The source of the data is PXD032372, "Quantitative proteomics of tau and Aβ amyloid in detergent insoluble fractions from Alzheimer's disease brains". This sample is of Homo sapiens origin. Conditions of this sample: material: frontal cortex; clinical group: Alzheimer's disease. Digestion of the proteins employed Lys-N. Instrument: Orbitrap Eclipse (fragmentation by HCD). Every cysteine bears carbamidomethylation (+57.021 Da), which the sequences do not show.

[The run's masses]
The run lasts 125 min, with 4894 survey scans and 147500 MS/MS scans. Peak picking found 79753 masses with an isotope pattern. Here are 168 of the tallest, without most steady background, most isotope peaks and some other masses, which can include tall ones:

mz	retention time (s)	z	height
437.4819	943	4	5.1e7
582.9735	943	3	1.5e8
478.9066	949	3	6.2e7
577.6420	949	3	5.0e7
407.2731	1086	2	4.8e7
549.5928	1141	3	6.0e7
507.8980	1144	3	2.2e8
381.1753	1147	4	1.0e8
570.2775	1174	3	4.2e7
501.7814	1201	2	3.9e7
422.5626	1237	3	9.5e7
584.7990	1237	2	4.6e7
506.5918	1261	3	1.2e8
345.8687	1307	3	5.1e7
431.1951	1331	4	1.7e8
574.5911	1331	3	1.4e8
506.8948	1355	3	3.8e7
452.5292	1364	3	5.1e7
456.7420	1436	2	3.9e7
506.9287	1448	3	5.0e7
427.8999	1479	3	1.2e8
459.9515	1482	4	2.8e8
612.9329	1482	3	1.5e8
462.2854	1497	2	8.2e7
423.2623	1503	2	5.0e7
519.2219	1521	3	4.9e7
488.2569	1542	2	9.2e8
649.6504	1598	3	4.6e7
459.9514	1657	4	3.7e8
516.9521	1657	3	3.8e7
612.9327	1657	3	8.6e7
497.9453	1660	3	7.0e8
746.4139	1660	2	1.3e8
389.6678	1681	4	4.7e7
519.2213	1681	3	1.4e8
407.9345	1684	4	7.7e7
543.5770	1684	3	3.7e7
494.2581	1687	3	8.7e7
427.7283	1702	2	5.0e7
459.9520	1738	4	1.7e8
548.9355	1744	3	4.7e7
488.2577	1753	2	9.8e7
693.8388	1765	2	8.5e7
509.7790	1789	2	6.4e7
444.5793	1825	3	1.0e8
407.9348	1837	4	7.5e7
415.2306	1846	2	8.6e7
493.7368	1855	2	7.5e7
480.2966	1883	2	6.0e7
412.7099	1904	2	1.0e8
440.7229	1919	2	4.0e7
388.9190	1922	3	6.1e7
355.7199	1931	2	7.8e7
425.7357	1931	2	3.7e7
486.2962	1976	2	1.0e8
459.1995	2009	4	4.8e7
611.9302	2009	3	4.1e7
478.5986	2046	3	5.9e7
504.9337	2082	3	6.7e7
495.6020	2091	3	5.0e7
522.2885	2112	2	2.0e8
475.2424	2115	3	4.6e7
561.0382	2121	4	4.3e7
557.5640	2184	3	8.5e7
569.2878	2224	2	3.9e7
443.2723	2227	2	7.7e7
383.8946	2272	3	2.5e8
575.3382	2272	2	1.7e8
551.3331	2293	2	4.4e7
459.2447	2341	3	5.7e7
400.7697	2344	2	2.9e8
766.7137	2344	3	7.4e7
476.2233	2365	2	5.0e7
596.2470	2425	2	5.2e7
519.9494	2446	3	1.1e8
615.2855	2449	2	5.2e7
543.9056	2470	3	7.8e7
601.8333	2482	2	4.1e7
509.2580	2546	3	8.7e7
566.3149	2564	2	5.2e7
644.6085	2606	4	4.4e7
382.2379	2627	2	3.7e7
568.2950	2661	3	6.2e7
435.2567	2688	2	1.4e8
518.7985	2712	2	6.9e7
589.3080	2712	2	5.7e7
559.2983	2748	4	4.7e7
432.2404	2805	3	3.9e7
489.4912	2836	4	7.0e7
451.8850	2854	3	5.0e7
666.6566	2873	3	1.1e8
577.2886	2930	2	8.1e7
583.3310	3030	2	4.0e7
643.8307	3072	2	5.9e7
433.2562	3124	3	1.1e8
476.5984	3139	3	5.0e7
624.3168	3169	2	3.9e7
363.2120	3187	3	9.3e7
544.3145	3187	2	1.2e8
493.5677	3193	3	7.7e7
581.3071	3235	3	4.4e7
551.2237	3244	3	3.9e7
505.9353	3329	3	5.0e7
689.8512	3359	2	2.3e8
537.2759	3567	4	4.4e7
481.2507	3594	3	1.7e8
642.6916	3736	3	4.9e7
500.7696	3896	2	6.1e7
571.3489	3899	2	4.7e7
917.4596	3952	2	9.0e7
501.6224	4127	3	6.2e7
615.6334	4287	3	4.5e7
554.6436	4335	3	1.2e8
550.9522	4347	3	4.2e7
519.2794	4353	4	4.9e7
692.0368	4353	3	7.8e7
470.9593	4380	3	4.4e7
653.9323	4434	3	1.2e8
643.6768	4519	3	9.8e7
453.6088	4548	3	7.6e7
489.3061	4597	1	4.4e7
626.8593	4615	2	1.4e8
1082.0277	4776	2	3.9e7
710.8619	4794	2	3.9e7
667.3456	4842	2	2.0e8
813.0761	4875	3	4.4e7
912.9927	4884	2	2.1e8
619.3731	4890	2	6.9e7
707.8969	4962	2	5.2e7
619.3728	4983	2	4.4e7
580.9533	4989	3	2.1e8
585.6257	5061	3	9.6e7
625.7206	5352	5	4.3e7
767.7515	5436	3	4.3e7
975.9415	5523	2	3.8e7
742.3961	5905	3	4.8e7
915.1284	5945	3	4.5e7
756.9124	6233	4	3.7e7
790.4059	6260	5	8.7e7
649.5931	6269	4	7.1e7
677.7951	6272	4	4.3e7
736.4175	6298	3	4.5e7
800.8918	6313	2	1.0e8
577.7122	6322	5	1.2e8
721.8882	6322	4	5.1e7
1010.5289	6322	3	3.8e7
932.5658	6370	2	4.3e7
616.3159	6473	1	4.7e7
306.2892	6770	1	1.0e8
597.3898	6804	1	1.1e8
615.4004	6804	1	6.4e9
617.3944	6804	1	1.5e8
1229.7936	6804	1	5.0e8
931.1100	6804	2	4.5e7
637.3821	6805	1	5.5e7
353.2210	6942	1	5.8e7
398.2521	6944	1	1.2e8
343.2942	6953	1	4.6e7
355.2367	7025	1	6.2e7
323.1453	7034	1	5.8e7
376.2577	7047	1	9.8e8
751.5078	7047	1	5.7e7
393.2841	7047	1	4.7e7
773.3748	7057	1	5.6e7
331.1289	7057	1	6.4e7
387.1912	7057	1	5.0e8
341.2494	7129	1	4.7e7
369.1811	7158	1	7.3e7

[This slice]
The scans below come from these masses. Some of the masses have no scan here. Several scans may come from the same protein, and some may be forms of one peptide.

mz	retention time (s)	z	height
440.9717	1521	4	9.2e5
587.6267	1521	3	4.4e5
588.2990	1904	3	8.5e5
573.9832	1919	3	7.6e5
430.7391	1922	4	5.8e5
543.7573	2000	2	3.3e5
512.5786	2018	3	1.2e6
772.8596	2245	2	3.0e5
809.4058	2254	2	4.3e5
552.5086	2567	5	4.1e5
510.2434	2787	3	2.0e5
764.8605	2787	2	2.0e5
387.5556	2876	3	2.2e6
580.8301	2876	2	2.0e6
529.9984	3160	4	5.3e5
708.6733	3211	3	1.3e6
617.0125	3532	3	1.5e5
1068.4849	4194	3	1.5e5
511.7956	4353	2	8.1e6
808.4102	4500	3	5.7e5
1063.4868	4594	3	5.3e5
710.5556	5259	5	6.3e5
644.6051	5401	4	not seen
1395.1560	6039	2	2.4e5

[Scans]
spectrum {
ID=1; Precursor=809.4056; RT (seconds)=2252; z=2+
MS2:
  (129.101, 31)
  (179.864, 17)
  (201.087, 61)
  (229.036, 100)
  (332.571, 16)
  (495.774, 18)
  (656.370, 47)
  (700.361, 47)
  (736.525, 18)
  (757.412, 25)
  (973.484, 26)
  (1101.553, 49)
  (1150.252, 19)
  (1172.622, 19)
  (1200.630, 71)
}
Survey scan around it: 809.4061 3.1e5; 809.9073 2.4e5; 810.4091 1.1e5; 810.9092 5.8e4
Suggested sequence: KQVGSGVTTDQVQAEA, 90%
Fragment annotation:
656.370,b7
757.412,b8
973.484,b10
1101.553,b11
1200.630,b12
700.361,b14^2
201.087,y2-H2O
1172.622,a12

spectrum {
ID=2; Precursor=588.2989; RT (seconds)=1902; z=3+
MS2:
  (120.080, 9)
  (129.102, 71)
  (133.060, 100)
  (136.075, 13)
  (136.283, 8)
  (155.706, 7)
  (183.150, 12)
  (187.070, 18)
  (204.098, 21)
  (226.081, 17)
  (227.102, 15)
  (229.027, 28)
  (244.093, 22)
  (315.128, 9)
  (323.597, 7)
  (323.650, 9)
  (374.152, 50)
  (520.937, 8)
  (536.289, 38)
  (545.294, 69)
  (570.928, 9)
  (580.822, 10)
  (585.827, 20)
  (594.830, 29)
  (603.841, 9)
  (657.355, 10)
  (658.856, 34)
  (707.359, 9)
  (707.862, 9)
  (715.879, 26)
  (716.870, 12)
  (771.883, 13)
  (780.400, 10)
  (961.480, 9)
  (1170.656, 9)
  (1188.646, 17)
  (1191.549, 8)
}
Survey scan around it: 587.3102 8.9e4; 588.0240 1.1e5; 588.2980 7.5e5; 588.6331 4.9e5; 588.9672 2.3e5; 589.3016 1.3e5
Suggested sequence: KVKAHYGGFTVQNEAN, 90%
Fragment annotation:
133.060,y1
204.098,y2
545.294,b10^2
1188.646,b11
594.830,b11^2
658.856,b12^2
715.879,b13^2
780.400,b14^2
187.070,y2-NH3
315.128,y3-H2O
536.289,b10-H2O^2
585.827,b11-H2O^2
707.359,b13-NH3^2
771.883,b14-NH3^2
226.081,NE-H2O internal
244.093,NE internal
120.080,Imm-F
136.075,Imm-Y
707.862,b13-NH3^2 isotope

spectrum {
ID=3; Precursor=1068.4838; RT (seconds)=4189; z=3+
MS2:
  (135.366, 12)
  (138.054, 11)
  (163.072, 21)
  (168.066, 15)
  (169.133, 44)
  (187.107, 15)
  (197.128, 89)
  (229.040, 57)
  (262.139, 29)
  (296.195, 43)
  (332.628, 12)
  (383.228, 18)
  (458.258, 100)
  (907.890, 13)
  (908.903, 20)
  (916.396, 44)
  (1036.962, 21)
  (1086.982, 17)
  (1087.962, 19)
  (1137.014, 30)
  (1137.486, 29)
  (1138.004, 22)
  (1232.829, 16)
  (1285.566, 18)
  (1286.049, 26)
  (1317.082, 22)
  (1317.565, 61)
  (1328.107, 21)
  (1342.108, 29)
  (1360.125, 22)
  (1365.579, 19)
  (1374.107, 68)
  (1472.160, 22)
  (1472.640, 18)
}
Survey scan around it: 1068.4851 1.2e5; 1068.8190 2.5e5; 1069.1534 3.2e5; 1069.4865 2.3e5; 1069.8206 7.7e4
Suggested sequence: KLESDVSAQM(+15.99)EYCRTPCTVSCNIPVVSG, 60%
Fragment annotation:
163.072,y2
262.139,y3
458.258,b4
907.890,b15^2
1086.982,b18^2
1317.082,b22^2
1472.640,y26-H2O^2
296.195,PVV internal
383.228,PVVS internal

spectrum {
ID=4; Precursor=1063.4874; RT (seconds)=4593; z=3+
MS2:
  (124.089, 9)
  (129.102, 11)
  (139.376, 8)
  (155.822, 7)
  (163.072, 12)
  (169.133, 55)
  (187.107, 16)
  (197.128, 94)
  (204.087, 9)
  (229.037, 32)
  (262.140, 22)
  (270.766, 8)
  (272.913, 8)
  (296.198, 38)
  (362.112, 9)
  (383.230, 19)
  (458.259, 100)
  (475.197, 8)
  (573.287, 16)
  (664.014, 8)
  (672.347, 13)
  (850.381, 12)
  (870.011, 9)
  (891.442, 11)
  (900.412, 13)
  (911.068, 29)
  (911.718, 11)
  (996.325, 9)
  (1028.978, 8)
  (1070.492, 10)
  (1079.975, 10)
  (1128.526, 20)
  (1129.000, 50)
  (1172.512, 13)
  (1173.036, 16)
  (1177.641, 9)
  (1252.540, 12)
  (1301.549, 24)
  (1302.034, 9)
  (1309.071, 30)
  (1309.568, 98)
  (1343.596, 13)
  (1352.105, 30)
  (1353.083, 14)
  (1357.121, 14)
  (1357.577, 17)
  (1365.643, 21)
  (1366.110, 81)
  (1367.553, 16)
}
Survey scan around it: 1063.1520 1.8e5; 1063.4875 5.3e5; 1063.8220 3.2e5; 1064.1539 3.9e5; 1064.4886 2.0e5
Suggested sequence: KLESDVSAQ(+0.98)MEYCRTPCTVSCNIPVVSG, 45% or KLESDVSAQMEYCRTPCTVSCNIPVVSG selected as M+1, 35%
The 1 Da shift has two readings: isotope or deamidation.
Fragment annotation (best match):
163.072,y2
262.140,y3
458.259,b4
573.287,b5
672.347,b6
900.412,b15^2
1129.000,b19^2
1172.512,b20^2
1252.540,b21^2
1309.568,b22^2
1366.110,b23^2
1357.577,b23-NH3^2
169.133,PV-CO internal
187.107,VS internal
197.128,PV internal
296.198,PVV internal
362.112,SCN internal
383.230,PVVS internal
475.197,SCNI internal

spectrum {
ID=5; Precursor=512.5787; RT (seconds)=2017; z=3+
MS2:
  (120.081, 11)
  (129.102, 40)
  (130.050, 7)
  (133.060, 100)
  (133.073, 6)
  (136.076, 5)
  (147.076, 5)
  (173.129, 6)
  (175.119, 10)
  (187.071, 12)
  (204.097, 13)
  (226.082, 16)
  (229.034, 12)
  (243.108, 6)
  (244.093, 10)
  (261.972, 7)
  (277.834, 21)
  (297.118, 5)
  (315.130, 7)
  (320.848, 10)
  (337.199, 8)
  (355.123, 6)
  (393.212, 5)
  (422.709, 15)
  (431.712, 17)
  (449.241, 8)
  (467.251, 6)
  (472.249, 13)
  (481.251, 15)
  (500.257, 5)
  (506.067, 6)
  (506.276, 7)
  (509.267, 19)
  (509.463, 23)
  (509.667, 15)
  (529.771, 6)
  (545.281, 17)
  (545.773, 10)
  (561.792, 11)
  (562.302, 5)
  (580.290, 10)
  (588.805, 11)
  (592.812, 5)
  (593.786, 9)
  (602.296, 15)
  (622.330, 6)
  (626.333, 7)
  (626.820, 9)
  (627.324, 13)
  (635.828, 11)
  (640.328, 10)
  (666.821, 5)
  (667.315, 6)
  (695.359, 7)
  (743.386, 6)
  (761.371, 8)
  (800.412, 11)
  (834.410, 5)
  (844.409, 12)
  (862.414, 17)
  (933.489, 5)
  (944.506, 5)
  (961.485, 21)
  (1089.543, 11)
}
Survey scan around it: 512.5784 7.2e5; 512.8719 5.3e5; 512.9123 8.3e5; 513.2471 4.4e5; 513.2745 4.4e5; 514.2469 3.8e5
Against scan 2, the neutral mass is about 227.16 Da lighter. Recurring here: scan 2's y1 and y2. Moved by the same mass, divided by the ion's charge: scan 2's b10^2 to 431.712 (b8^2 here), b11 to 961.485 (b9 here), b11^2 to 481.251 (b9^2 here), b12^2 to 545.281 (b10^2 here), b13^2 to 602.296 (b11^2 here).
Suggested sequence: KAHYGGFTVQNEAN, 99%
Fragment annotation:
133.060,y1
204.097,y2
337.199,b3
500.257,b4
761.371,b7
862.414,b8
431.712,b8^2
961.485,b9
481.251,b9^2
1089.543,b10
545.281,b10^2
602.296,b11^2
666.821,b12^2
187.071,y2-NH3
315.130,y3-H2O
844.409,b8-H2O
422.709,b8-H2O^2
593.786,b11-NH3^2
933.489,a9
226.082,NE-H2O internal
243.108,QN internal
244.093,NE internal
120.081,Imm-F
136.076,Imm-Y

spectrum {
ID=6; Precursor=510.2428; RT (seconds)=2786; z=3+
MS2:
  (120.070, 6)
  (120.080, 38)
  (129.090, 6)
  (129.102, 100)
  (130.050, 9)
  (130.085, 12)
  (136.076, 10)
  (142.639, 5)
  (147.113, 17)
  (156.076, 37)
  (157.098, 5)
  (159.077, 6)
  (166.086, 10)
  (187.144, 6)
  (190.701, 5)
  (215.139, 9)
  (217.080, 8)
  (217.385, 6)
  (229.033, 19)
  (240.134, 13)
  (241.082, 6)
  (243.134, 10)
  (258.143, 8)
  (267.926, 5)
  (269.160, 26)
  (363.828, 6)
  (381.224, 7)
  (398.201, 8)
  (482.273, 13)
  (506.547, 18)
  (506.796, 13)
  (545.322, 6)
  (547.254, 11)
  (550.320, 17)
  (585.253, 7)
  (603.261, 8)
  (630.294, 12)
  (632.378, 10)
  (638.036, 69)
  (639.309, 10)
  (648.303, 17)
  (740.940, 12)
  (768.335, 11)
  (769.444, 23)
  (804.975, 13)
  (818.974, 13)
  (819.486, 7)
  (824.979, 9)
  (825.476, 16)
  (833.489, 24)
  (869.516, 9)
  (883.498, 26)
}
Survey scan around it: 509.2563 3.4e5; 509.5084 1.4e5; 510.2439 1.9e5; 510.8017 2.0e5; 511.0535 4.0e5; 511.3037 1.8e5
Suggested sequence: KADTMTLEEKSEF, 90%
Fragment annotation:
166.086,y1
768.335,y6
547.254,b5
648.303,b6
398.201,b4-H2O
630.294,b6-H2O
120.080,Imm-F

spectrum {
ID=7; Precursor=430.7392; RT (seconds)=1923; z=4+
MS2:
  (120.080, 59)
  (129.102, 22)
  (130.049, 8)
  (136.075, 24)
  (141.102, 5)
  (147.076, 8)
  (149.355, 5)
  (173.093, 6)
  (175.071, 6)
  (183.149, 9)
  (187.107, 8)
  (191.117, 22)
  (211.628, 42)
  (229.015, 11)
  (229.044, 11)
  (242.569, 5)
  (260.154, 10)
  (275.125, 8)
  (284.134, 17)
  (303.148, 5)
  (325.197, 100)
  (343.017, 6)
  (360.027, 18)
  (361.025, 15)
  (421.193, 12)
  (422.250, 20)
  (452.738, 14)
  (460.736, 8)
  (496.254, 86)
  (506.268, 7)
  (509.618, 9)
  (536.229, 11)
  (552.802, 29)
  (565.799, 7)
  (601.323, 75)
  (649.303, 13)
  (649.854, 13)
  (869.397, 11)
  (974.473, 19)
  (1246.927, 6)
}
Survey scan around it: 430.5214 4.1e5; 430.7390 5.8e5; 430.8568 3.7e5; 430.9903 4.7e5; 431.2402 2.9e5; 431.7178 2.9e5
Suggested sequence: RPAPPPISGGGYRARPA, 90%
Fragment annotation:
187.107,y2
452.738,y9^2
496.254,y10^2
552.802,y11^2
601.323,y12^2
649.854,y13^2
325.197,b3
422.250,b4
211.628,b4^2
260.154,b5^2
974.473,y10-NH3
136.075,Imm-Y

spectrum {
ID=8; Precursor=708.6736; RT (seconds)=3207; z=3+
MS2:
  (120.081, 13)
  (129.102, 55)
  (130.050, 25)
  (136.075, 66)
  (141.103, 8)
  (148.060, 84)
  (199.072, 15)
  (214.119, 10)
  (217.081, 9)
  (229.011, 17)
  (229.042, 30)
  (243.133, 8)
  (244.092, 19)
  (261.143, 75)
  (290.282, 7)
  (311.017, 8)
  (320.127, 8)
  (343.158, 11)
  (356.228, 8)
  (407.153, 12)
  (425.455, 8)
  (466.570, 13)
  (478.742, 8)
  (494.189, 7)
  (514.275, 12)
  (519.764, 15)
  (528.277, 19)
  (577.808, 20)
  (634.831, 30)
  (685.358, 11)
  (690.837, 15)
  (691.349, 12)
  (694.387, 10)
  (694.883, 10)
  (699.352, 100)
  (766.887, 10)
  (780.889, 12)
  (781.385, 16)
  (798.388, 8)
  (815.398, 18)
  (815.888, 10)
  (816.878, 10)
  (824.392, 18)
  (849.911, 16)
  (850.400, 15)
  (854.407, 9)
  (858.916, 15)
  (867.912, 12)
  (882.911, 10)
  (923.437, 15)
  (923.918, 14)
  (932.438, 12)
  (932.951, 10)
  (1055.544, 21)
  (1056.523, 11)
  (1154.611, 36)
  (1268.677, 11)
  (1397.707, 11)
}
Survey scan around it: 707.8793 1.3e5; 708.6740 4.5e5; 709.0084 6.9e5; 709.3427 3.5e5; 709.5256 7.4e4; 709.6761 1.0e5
Suggested sequence: KQVKDNENVVNEYSSELE, 99%
Fragment annotation:
148.060,y1
261.143,y2
356.228,b3
478.742,b8^2
1055.544,b9
528.277,b9^2
1154.611,b10
577.808,b10^2
634.831,b11^2
1397.707,b12
699.352,b12^2
780.889,b13^2
824.392,b14^2
867.912,b15^2
932.438,b16^2
130.050,y1-H2O
243.133,y2-H2O
120.081,b2-H2O^2
519.764,b9-NH3^2
690.837,b12-NH3^2
815.398,b14-H2O^2
815.888,b14-NH3^2
858.916,b15-H2O^2
923.437,b16-H2O^2
923.918,b16-NH3^2
199.072,SE-H2O internal
214.119,NV internal
217.081,SE internal
244.092,NE internal
343.158,ENV internal
407.153,NEY internal
494.189,NEYS internal
136.075,Imm-Y
781.385,b13^2 isotope

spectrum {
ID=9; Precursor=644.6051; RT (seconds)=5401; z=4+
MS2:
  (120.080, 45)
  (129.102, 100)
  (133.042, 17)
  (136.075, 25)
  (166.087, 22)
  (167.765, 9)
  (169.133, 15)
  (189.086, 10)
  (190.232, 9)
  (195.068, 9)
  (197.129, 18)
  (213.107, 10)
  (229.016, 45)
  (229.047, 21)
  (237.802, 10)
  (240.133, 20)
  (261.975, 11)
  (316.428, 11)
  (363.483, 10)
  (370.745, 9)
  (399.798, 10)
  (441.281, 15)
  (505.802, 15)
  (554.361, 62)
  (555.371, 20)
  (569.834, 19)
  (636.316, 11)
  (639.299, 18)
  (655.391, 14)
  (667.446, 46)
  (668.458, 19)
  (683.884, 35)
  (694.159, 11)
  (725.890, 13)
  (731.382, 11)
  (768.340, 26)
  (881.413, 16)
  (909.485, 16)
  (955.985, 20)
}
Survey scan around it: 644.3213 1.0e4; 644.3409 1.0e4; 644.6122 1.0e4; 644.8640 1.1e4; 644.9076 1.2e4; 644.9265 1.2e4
Suggested sequence: KVVNIIPVIAKADTMTLEEKSEF, 90%
Fragment annotation:
166.087,y1
639.299,y5
768.340,y6
881.413,y7
441.281,b4
554.361,b5
667.446,b6
120.080,Imm-F

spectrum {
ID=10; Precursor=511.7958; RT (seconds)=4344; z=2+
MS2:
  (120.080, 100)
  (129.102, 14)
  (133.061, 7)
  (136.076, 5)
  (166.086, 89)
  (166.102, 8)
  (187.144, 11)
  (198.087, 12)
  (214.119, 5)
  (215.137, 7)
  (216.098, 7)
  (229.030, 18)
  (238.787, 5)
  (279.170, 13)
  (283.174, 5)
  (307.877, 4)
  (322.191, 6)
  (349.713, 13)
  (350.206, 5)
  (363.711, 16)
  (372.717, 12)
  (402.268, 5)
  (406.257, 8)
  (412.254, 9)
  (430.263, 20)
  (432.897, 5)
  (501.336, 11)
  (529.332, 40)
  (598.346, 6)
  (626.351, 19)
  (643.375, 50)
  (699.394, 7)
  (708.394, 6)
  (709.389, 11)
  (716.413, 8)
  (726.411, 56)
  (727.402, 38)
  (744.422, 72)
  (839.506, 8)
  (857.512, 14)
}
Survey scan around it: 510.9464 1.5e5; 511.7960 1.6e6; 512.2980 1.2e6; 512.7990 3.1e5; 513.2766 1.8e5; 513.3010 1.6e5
Suggested sequence: KSTLVNTLF, 99%
Fragment annotation:
166.086,y1
279.170,y2
430.263,b4
529.332,b5
643.375,b6
322.191,b6^2
744.422,b7
372.717,b7^2
857.512,b8
412.254,b4-H2O
626.351,b6-NH3
726.411,b7-H2O
727.402,b7-NH3
363.711,b7-H2O^2
402.268,a4
501.336,a5
187.144,TL-CO internal
198.087,NT-H2O internal
214.119,VN internal
215.137,TL internal
216.098,NT internal
120.080,Imm-F

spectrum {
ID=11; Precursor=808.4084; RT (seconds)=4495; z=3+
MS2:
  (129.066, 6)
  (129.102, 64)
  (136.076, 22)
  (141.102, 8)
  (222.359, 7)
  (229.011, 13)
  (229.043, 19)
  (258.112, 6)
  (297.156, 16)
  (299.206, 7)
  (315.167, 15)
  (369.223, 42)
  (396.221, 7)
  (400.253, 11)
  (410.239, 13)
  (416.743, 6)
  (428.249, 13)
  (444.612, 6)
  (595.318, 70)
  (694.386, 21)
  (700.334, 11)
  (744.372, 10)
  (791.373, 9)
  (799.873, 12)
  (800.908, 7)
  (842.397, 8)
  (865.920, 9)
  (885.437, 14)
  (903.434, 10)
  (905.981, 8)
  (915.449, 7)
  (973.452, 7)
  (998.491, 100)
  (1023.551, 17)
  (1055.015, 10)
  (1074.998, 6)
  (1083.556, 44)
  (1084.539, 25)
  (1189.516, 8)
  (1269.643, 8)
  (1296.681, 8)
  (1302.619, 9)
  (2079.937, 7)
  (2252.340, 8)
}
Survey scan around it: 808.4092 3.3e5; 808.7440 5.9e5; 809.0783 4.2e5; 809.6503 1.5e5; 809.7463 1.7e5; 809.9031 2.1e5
Suggested sequence: (+42.01)-SKGLPETRTDAAMSELVPEPRP, 99%
Fragment annotation:
369.223,y3
595.318,y5
694.386,y6
1023.551,y9
1296.681,y12
885.437,y16^2
998.491,y18^2
1083.556,y20^2
315.167,b3
428.249,b4
1269.643,b12
744.372,b14^2
297.156,b3-H2O
410.239,b4-H2O
799.873,b15-H2O^2
400.253,a4
299.206,KGL internal

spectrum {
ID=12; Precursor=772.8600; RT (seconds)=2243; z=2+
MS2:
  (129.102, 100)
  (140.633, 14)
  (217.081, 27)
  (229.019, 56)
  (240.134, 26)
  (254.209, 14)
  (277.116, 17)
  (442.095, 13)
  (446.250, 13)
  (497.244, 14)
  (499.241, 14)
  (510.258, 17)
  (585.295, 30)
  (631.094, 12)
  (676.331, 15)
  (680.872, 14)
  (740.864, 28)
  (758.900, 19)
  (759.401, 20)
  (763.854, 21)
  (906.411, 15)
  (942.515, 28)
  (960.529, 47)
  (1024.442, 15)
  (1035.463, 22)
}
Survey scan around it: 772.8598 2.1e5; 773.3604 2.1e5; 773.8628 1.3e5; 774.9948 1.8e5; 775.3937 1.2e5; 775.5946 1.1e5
Suggested sequence: KADTM(+15.99)TLEEKSEF, 60%
Fragment annotation:
510.258,y4
906.411,b8
1035.463,b9
277.116,y2-H2O
740.864,precursor-CH4SO^2
763.854,precursor-H2O^2

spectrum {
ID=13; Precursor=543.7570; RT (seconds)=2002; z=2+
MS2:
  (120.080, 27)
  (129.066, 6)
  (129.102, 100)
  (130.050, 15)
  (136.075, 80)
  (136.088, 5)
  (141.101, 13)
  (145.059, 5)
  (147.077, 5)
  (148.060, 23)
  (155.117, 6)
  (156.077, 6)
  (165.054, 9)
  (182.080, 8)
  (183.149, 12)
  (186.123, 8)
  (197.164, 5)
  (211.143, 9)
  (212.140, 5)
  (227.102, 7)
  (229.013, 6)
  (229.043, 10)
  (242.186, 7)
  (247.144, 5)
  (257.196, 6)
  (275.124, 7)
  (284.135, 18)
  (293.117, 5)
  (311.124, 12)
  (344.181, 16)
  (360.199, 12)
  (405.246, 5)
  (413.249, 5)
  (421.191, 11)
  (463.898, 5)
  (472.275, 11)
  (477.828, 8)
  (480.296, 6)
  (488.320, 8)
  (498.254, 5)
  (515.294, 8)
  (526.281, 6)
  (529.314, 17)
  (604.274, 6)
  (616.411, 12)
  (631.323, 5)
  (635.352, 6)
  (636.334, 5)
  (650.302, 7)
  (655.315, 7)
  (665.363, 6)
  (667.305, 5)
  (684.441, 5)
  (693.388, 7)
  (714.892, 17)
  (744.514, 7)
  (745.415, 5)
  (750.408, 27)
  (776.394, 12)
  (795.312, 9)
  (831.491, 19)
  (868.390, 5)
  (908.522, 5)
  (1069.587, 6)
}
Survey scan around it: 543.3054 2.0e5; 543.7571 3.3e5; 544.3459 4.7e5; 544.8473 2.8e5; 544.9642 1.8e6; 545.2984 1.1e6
Suggested sequence: KYINEQYE, 45%
Fragment annotation:
148.060,y1
311.124,y2
405.246,b3
776.394,b6
130.050,y1-H2O
293.117,y2-H2O
136.075,Imm-Y

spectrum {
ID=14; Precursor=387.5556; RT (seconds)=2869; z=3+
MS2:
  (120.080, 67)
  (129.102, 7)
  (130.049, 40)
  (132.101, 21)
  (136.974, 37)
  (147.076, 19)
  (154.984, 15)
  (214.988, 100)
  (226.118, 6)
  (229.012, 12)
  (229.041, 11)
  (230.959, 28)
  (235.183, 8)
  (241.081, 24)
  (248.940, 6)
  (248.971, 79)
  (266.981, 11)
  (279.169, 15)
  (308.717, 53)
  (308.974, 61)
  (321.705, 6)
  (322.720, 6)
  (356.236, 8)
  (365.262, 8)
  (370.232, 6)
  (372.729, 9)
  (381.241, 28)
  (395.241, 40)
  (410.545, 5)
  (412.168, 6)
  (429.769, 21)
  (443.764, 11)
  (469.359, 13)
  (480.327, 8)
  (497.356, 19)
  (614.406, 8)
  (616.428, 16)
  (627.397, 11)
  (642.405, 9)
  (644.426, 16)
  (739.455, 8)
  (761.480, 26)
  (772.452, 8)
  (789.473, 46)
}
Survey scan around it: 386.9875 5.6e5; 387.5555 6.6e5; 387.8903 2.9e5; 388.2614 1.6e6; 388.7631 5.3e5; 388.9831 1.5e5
Suggested sequence: KIRPFFPQQ, 95%
Fragment annotation:
147.076,y1
642.405,b5
321.705,b5^2
789.473,b6
395.241,b6^2
443.764,b7^2
130.049,y1-NH3
772.452,b6-NH3
614.406,a5
761.480,a6
120.080,Imm-F

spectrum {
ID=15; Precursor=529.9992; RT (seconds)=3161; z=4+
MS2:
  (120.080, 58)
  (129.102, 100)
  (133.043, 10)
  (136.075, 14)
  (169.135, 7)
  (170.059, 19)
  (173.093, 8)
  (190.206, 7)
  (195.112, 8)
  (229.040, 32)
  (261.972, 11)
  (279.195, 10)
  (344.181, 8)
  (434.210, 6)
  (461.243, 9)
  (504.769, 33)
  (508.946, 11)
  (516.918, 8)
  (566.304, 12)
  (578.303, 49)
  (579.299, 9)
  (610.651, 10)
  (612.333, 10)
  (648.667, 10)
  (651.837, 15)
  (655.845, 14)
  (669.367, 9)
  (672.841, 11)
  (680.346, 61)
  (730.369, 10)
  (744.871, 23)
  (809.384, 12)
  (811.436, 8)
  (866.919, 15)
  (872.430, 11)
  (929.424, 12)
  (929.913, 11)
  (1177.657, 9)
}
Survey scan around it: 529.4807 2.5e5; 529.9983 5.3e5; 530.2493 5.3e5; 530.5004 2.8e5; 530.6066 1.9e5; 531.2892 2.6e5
Suggested sequence: GVNDNEEGFFSARGHRPLD, 90%
Fragment annotation:
344.181,y3
504.769,y9^2
578.303,y10^2
651.837,y11^2
680.346,y12^2
744.871,y13^2
809.384,y14^2
129.102,a2
120.080,Imm-F

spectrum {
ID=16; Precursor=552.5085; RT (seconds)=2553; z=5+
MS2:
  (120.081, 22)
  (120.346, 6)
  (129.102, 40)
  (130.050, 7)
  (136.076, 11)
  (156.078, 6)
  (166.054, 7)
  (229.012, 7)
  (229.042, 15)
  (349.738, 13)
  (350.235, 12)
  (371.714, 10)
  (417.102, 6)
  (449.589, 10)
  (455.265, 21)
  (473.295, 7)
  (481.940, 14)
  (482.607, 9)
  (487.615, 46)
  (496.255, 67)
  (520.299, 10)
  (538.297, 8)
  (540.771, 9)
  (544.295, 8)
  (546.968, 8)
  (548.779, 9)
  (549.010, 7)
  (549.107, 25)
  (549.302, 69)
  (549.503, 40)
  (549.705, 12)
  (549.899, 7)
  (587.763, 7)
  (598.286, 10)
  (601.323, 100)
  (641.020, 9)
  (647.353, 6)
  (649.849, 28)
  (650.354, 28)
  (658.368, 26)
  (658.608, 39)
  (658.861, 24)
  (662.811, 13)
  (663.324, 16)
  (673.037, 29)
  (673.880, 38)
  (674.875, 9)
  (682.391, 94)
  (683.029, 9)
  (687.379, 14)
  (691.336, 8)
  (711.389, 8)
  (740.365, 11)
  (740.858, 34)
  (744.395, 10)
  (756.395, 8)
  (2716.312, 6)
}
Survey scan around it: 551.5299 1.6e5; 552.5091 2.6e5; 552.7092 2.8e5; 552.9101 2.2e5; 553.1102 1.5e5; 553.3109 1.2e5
Relative to scan 7, the neutral mass is about 1038.58 Da heavier. Recurring here: that scan's y10^2, y12^2 and y13^2.
Suggested sequence: KKREEAPSLRPAPPPISGGGYRARPA, 90%
Fragment annotation:
496.255,y10^2
601.323,y12^2
649.849,y13^2
673.037,y20^3
129.102,b2^2
371.714,b6^2
520.299,b9^2
682.391,b12^2
455.265,b12^3
487.615,b13^3
673.880,b12-NH3^2
549.107,precursor-NH3^5
549.302,PPPISG internal
136.076,Imm-Y
650.354,y13^2 isotope

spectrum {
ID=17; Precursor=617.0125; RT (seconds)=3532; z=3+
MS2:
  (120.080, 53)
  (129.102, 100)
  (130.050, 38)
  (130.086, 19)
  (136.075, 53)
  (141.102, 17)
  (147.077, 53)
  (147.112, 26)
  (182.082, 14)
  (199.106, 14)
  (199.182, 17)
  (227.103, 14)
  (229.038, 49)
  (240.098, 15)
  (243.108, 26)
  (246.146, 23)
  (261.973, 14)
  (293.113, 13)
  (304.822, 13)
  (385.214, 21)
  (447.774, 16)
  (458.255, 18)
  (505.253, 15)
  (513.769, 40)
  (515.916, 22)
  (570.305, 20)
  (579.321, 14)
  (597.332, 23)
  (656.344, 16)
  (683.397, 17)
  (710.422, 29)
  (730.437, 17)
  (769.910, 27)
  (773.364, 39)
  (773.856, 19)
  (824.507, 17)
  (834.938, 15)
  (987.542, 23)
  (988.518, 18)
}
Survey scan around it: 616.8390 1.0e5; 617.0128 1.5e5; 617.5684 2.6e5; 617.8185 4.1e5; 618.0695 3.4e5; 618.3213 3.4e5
Suggested sequence: KRQQLDEQILLLQHS, 90%
Fragment annotation:
243.108,y2
597.332,y5
710.422,y6
385.214,b6^2
513.769,b8^2
570.305,b9^2
683.397,b11^2
579.321,y5-H2O
505.253,b8-NH3^2

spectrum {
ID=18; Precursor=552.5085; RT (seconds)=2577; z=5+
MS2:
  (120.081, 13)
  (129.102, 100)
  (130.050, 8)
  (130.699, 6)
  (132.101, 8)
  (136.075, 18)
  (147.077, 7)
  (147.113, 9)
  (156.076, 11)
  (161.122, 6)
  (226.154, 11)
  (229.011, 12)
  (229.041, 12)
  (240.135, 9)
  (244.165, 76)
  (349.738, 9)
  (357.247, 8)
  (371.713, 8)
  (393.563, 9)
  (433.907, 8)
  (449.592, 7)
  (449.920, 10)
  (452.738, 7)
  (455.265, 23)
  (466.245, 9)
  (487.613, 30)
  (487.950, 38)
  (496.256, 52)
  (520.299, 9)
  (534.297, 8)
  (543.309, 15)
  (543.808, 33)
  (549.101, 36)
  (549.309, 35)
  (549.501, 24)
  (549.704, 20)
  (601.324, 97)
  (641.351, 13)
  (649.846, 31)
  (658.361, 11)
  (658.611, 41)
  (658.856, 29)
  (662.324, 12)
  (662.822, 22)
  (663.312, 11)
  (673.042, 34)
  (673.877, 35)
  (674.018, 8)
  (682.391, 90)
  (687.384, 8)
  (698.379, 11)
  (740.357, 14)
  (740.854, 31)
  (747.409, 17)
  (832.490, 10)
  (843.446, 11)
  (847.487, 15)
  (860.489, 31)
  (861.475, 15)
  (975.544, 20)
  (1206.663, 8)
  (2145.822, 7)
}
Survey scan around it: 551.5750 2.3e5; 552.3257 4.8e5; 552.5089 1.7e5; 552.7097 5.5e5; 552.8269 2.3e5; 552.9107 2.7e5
The same precursor as scan 16 and at about the same time. Shared peaks include scan 16's b9^2, b12^2, b12^3, b13^3, y10^2, y12^2, y13^2 and y20^3.
Suggested sequence: KKREEAPSLRPAPPPISGGGYRARPA, 90%
Fragment annotation:
452.738,y9^2
496.256,y10^2
601.324,y12^2
649.846,y13^2
698.379,y14^2
673.042,y20^3
129.102,b2^2
371.713,b6^2
520.299,b9^2
682.391,b12^2
455.265,b12^3
487.613,b13^3
673.877,b12-NH3^2
549.101,precursor-NH3^5
136.075,Imm-Y
487.950,b13^3 isotope
Likely co-fragmented peptide: KQDVYLLPK, charge 2, m/z 552.33; its peaks: y1 147.113, y2 244.165, y3 357.247, y7 847.487, b7 860.489, y8 975.544

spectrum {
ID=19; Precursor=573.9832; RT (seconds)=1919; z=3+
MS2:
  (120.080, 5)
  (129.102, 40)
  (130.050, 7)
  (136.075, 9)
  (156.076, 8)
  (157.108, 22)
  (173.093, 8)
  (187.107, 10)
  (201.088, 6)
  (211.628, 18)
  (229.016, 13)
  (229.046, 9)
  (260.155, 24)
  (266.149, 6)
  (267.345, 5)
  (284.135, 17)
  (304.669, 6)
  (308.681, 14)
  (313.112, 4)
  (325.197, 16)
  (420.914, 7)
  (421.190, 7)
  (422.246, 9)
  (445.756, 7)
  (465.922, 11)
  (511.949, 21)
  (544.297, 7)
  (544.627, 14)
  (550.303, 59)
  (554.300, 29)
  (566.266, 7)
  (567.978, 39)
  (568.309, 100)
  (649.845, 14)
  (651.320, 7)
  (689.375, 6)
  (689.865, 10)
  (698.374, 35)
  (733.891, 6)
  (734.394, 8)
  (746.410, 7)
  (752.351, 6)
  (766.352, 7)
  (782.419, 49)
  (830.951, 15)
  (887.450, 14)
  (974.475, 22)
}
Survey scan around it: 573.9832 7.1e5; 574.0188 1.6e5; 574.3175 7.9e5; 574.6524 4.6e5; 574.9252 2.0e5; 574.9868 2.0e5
Same neutral mass as scan 7, in a different charge state and at about the same time. The peaks in common include that scan's b3, b4, b4^2, b5^2, y2 and y13^2.
Suggested sequence: RPAPPPISGGGYRARPA, 99%
Fragment annotation:
187.107,y2
649.845,y13^2
698.374,y14^2
465.922,y14^3
733.891,y15^2
782.419,y16^2
325.197,b3
422.246,b4
211.628,b4^2
260.155,b5^2
308.681,b6^2
689.375,b14^2
887.450,y9-NH3
974.475,y10-NH3
689.865,y14-NH3^2
567.978,precursor-H2O^3
568.309,precursor-NH3^3
266.149,PAP internal
136.075,Imm-Y
734.394,y15^2 isotope

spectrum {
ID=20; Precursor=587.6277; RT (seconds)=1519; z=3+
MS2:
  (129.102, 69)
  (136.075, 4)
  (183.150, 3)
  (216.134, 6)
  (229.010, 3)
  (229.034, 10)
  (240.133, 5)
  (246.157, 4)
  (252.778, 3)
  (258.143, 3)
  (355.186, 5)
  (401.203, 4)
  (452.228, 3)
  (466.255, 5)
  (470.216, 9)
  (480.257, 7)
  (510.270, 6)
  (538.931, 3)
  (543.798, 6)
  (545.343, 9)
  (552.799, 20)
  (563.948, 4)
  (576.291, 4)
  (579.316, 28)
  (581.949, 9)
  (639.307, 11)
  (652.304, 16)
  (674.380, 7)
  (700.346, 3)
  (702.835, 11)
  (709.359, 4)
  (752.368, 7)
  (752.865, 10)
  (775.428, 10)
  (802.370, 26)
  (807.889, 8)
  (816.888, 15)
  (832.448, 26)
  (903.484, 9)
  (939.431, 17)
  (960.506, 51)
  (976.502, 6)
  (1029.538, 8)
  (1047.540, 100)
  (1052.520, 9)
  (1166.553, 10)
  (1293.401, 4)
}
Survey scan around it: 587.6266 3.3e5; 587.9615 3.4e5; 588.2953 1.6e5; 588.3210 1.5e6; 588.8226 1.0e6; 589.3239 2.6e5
Suggested sequence: KEVTHNIHYETYRA, 99%
Fragment annotation:
246.157,y2
510.270,y4
639.307,y5
802.370,y6
939.431,y7
470.216,y7^2
1052.520,y8
1166.553,y9
652.304,y10^2
702.835,y11^2
752.368,y12^2
816.888,y13^2
258.143,b2
709.359,b6
355.186,b6^2
480.257,b8^2
807.889,y13-H2O^2
240.133,b2-H2O
581.949,precursor-NH3^3
136.075,Imm-Y
752.865,y12^2 isotope
Likely co-fragmented peptide: KSGAGTELSVRA, charge 2, m/z 588.32; its peaks: b2 216.134, y5 545.343, y6 674.380, y7 775.428, y8 832.448, y9 903.484, y10 960.506, y11 1047.540

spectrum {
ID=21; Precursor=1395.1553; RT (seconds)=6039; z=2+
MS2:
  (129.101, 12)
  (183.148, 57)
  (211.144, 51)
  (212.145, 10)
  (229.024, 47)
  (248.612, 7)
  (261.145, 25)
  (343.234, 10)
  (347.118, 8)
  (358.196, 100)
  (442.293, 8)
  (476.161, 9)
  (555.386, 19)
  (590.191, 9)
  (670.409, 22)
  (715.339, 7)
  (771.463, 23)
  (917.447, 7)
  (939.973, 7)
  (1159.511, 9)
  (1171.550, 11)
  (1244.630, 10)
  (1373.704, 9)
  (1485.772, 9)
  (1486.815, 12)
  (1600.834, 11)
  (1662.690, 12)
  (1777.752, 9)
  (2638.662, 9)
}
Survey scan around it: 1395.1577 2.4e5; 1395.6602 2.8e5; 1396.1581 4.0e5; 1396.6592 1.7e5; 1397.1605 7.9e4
Suggested sequence: KLTVIDTPGFGDQINNENCWEPIE, 90%
Fragment annotation:
261.145,y2
358.196,y3
343.234,b3
555.386,b5
670.409,b6
771.463,b7
1244.630,b12
1485.772,b14
183.148,PI-CO internal
211.144,PI internal
347.118,CW internal
476.161,CWE internal

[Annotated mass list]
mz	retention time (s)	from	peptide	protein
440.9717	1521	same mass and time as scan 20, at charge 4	KEVTHNIHYETYRA	SEPTIN3
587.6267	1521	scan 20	KEVTHNIHYETYRA	SEPTIN3
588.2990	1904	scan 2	KVKAHYGGFTVQNEAN	FGB
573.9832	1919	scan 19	RPAPPPISGGGYRARPA	FGB
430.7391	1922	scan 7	RPAPPPISGGGYRARPA	FGB
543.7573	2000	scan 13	KYINEQYE (only a guess)	SEPTIN3, if the peptide is right
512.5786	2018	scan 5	KAHYGGFTVQNEAN	FGB
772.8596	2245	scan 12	KADTM(+15.99)TLEEKSEF (uncertain)	SEPTIN3, if the peptide is right
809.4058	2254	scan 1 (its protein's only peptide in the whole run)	KQVGSGVTTDQVQAEA	IGHM (or a close relative) (rests on one peptide)
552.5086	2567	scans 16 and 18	KKREEAPSLRPAPPPISGGGYRARPA	FGB
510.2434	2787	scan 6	KADTMTLEEKSEF	SEPTIN3
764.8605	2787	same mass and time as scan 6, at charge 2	KADTMTLEEKSEF	SEPTIN3
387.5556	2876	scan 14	KIRPFFPQQ	FGB
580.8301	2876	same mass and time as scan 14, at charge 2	KIRPFFPQQ	FGB
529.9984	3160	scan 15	GVNDNEEGFFSARGHRPLD	FGB
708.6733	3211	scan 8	KQVKDNENVVNEYSSELE	FGB
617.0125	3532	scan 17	KRQQLDEQILLLQHS	PALM2AKAP2 (or a close relative)
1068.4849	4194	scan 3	KLESDVSAQM(+15.99)EYCRTPCTVSCNIPVVSG (uncertain)	FGB, if the peptide is right
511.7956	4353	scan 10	KSTLVNTLF	SEPTIN3
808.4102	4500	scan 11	(+42.01)-SKGLPETRTDAAMSELVPEPRP	SEPTIN3
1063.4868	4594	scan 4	KLESDVSAQ(+0.98)MEYCRTPCTVSCNIPVVSG (only a guess)	FGB, if the peptide is right
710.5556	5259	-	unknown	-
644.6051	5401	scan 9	KVVNIIPVIAKADTMTLEEKSEF	SEPTIN3
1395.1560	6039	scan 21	KLTVIDTPGFGDQINNENCWEPIE	SEPTIN3

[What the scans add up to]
- Scans 2, 5, 7, 8, 14, 15, 16, 18 and 19: 7 peptides of Fibrinogen beta chain (FGB, P02675). These scans cover residues 32-76, 160-177, 351-366 and 483-491 of its 491 residues. Scans 3 and 4 may belong here too.
- Scans 6, 9, 10, 11, 20 and 21: 6 peptides of Neuronal-specific septin-3 (SEPTIN3, Q9UH03). These scans cover residues 2-23, 74-82, 120-143, 198-220 and 313-326 of its 358 residues. Scans 12 and 13 may belong here too.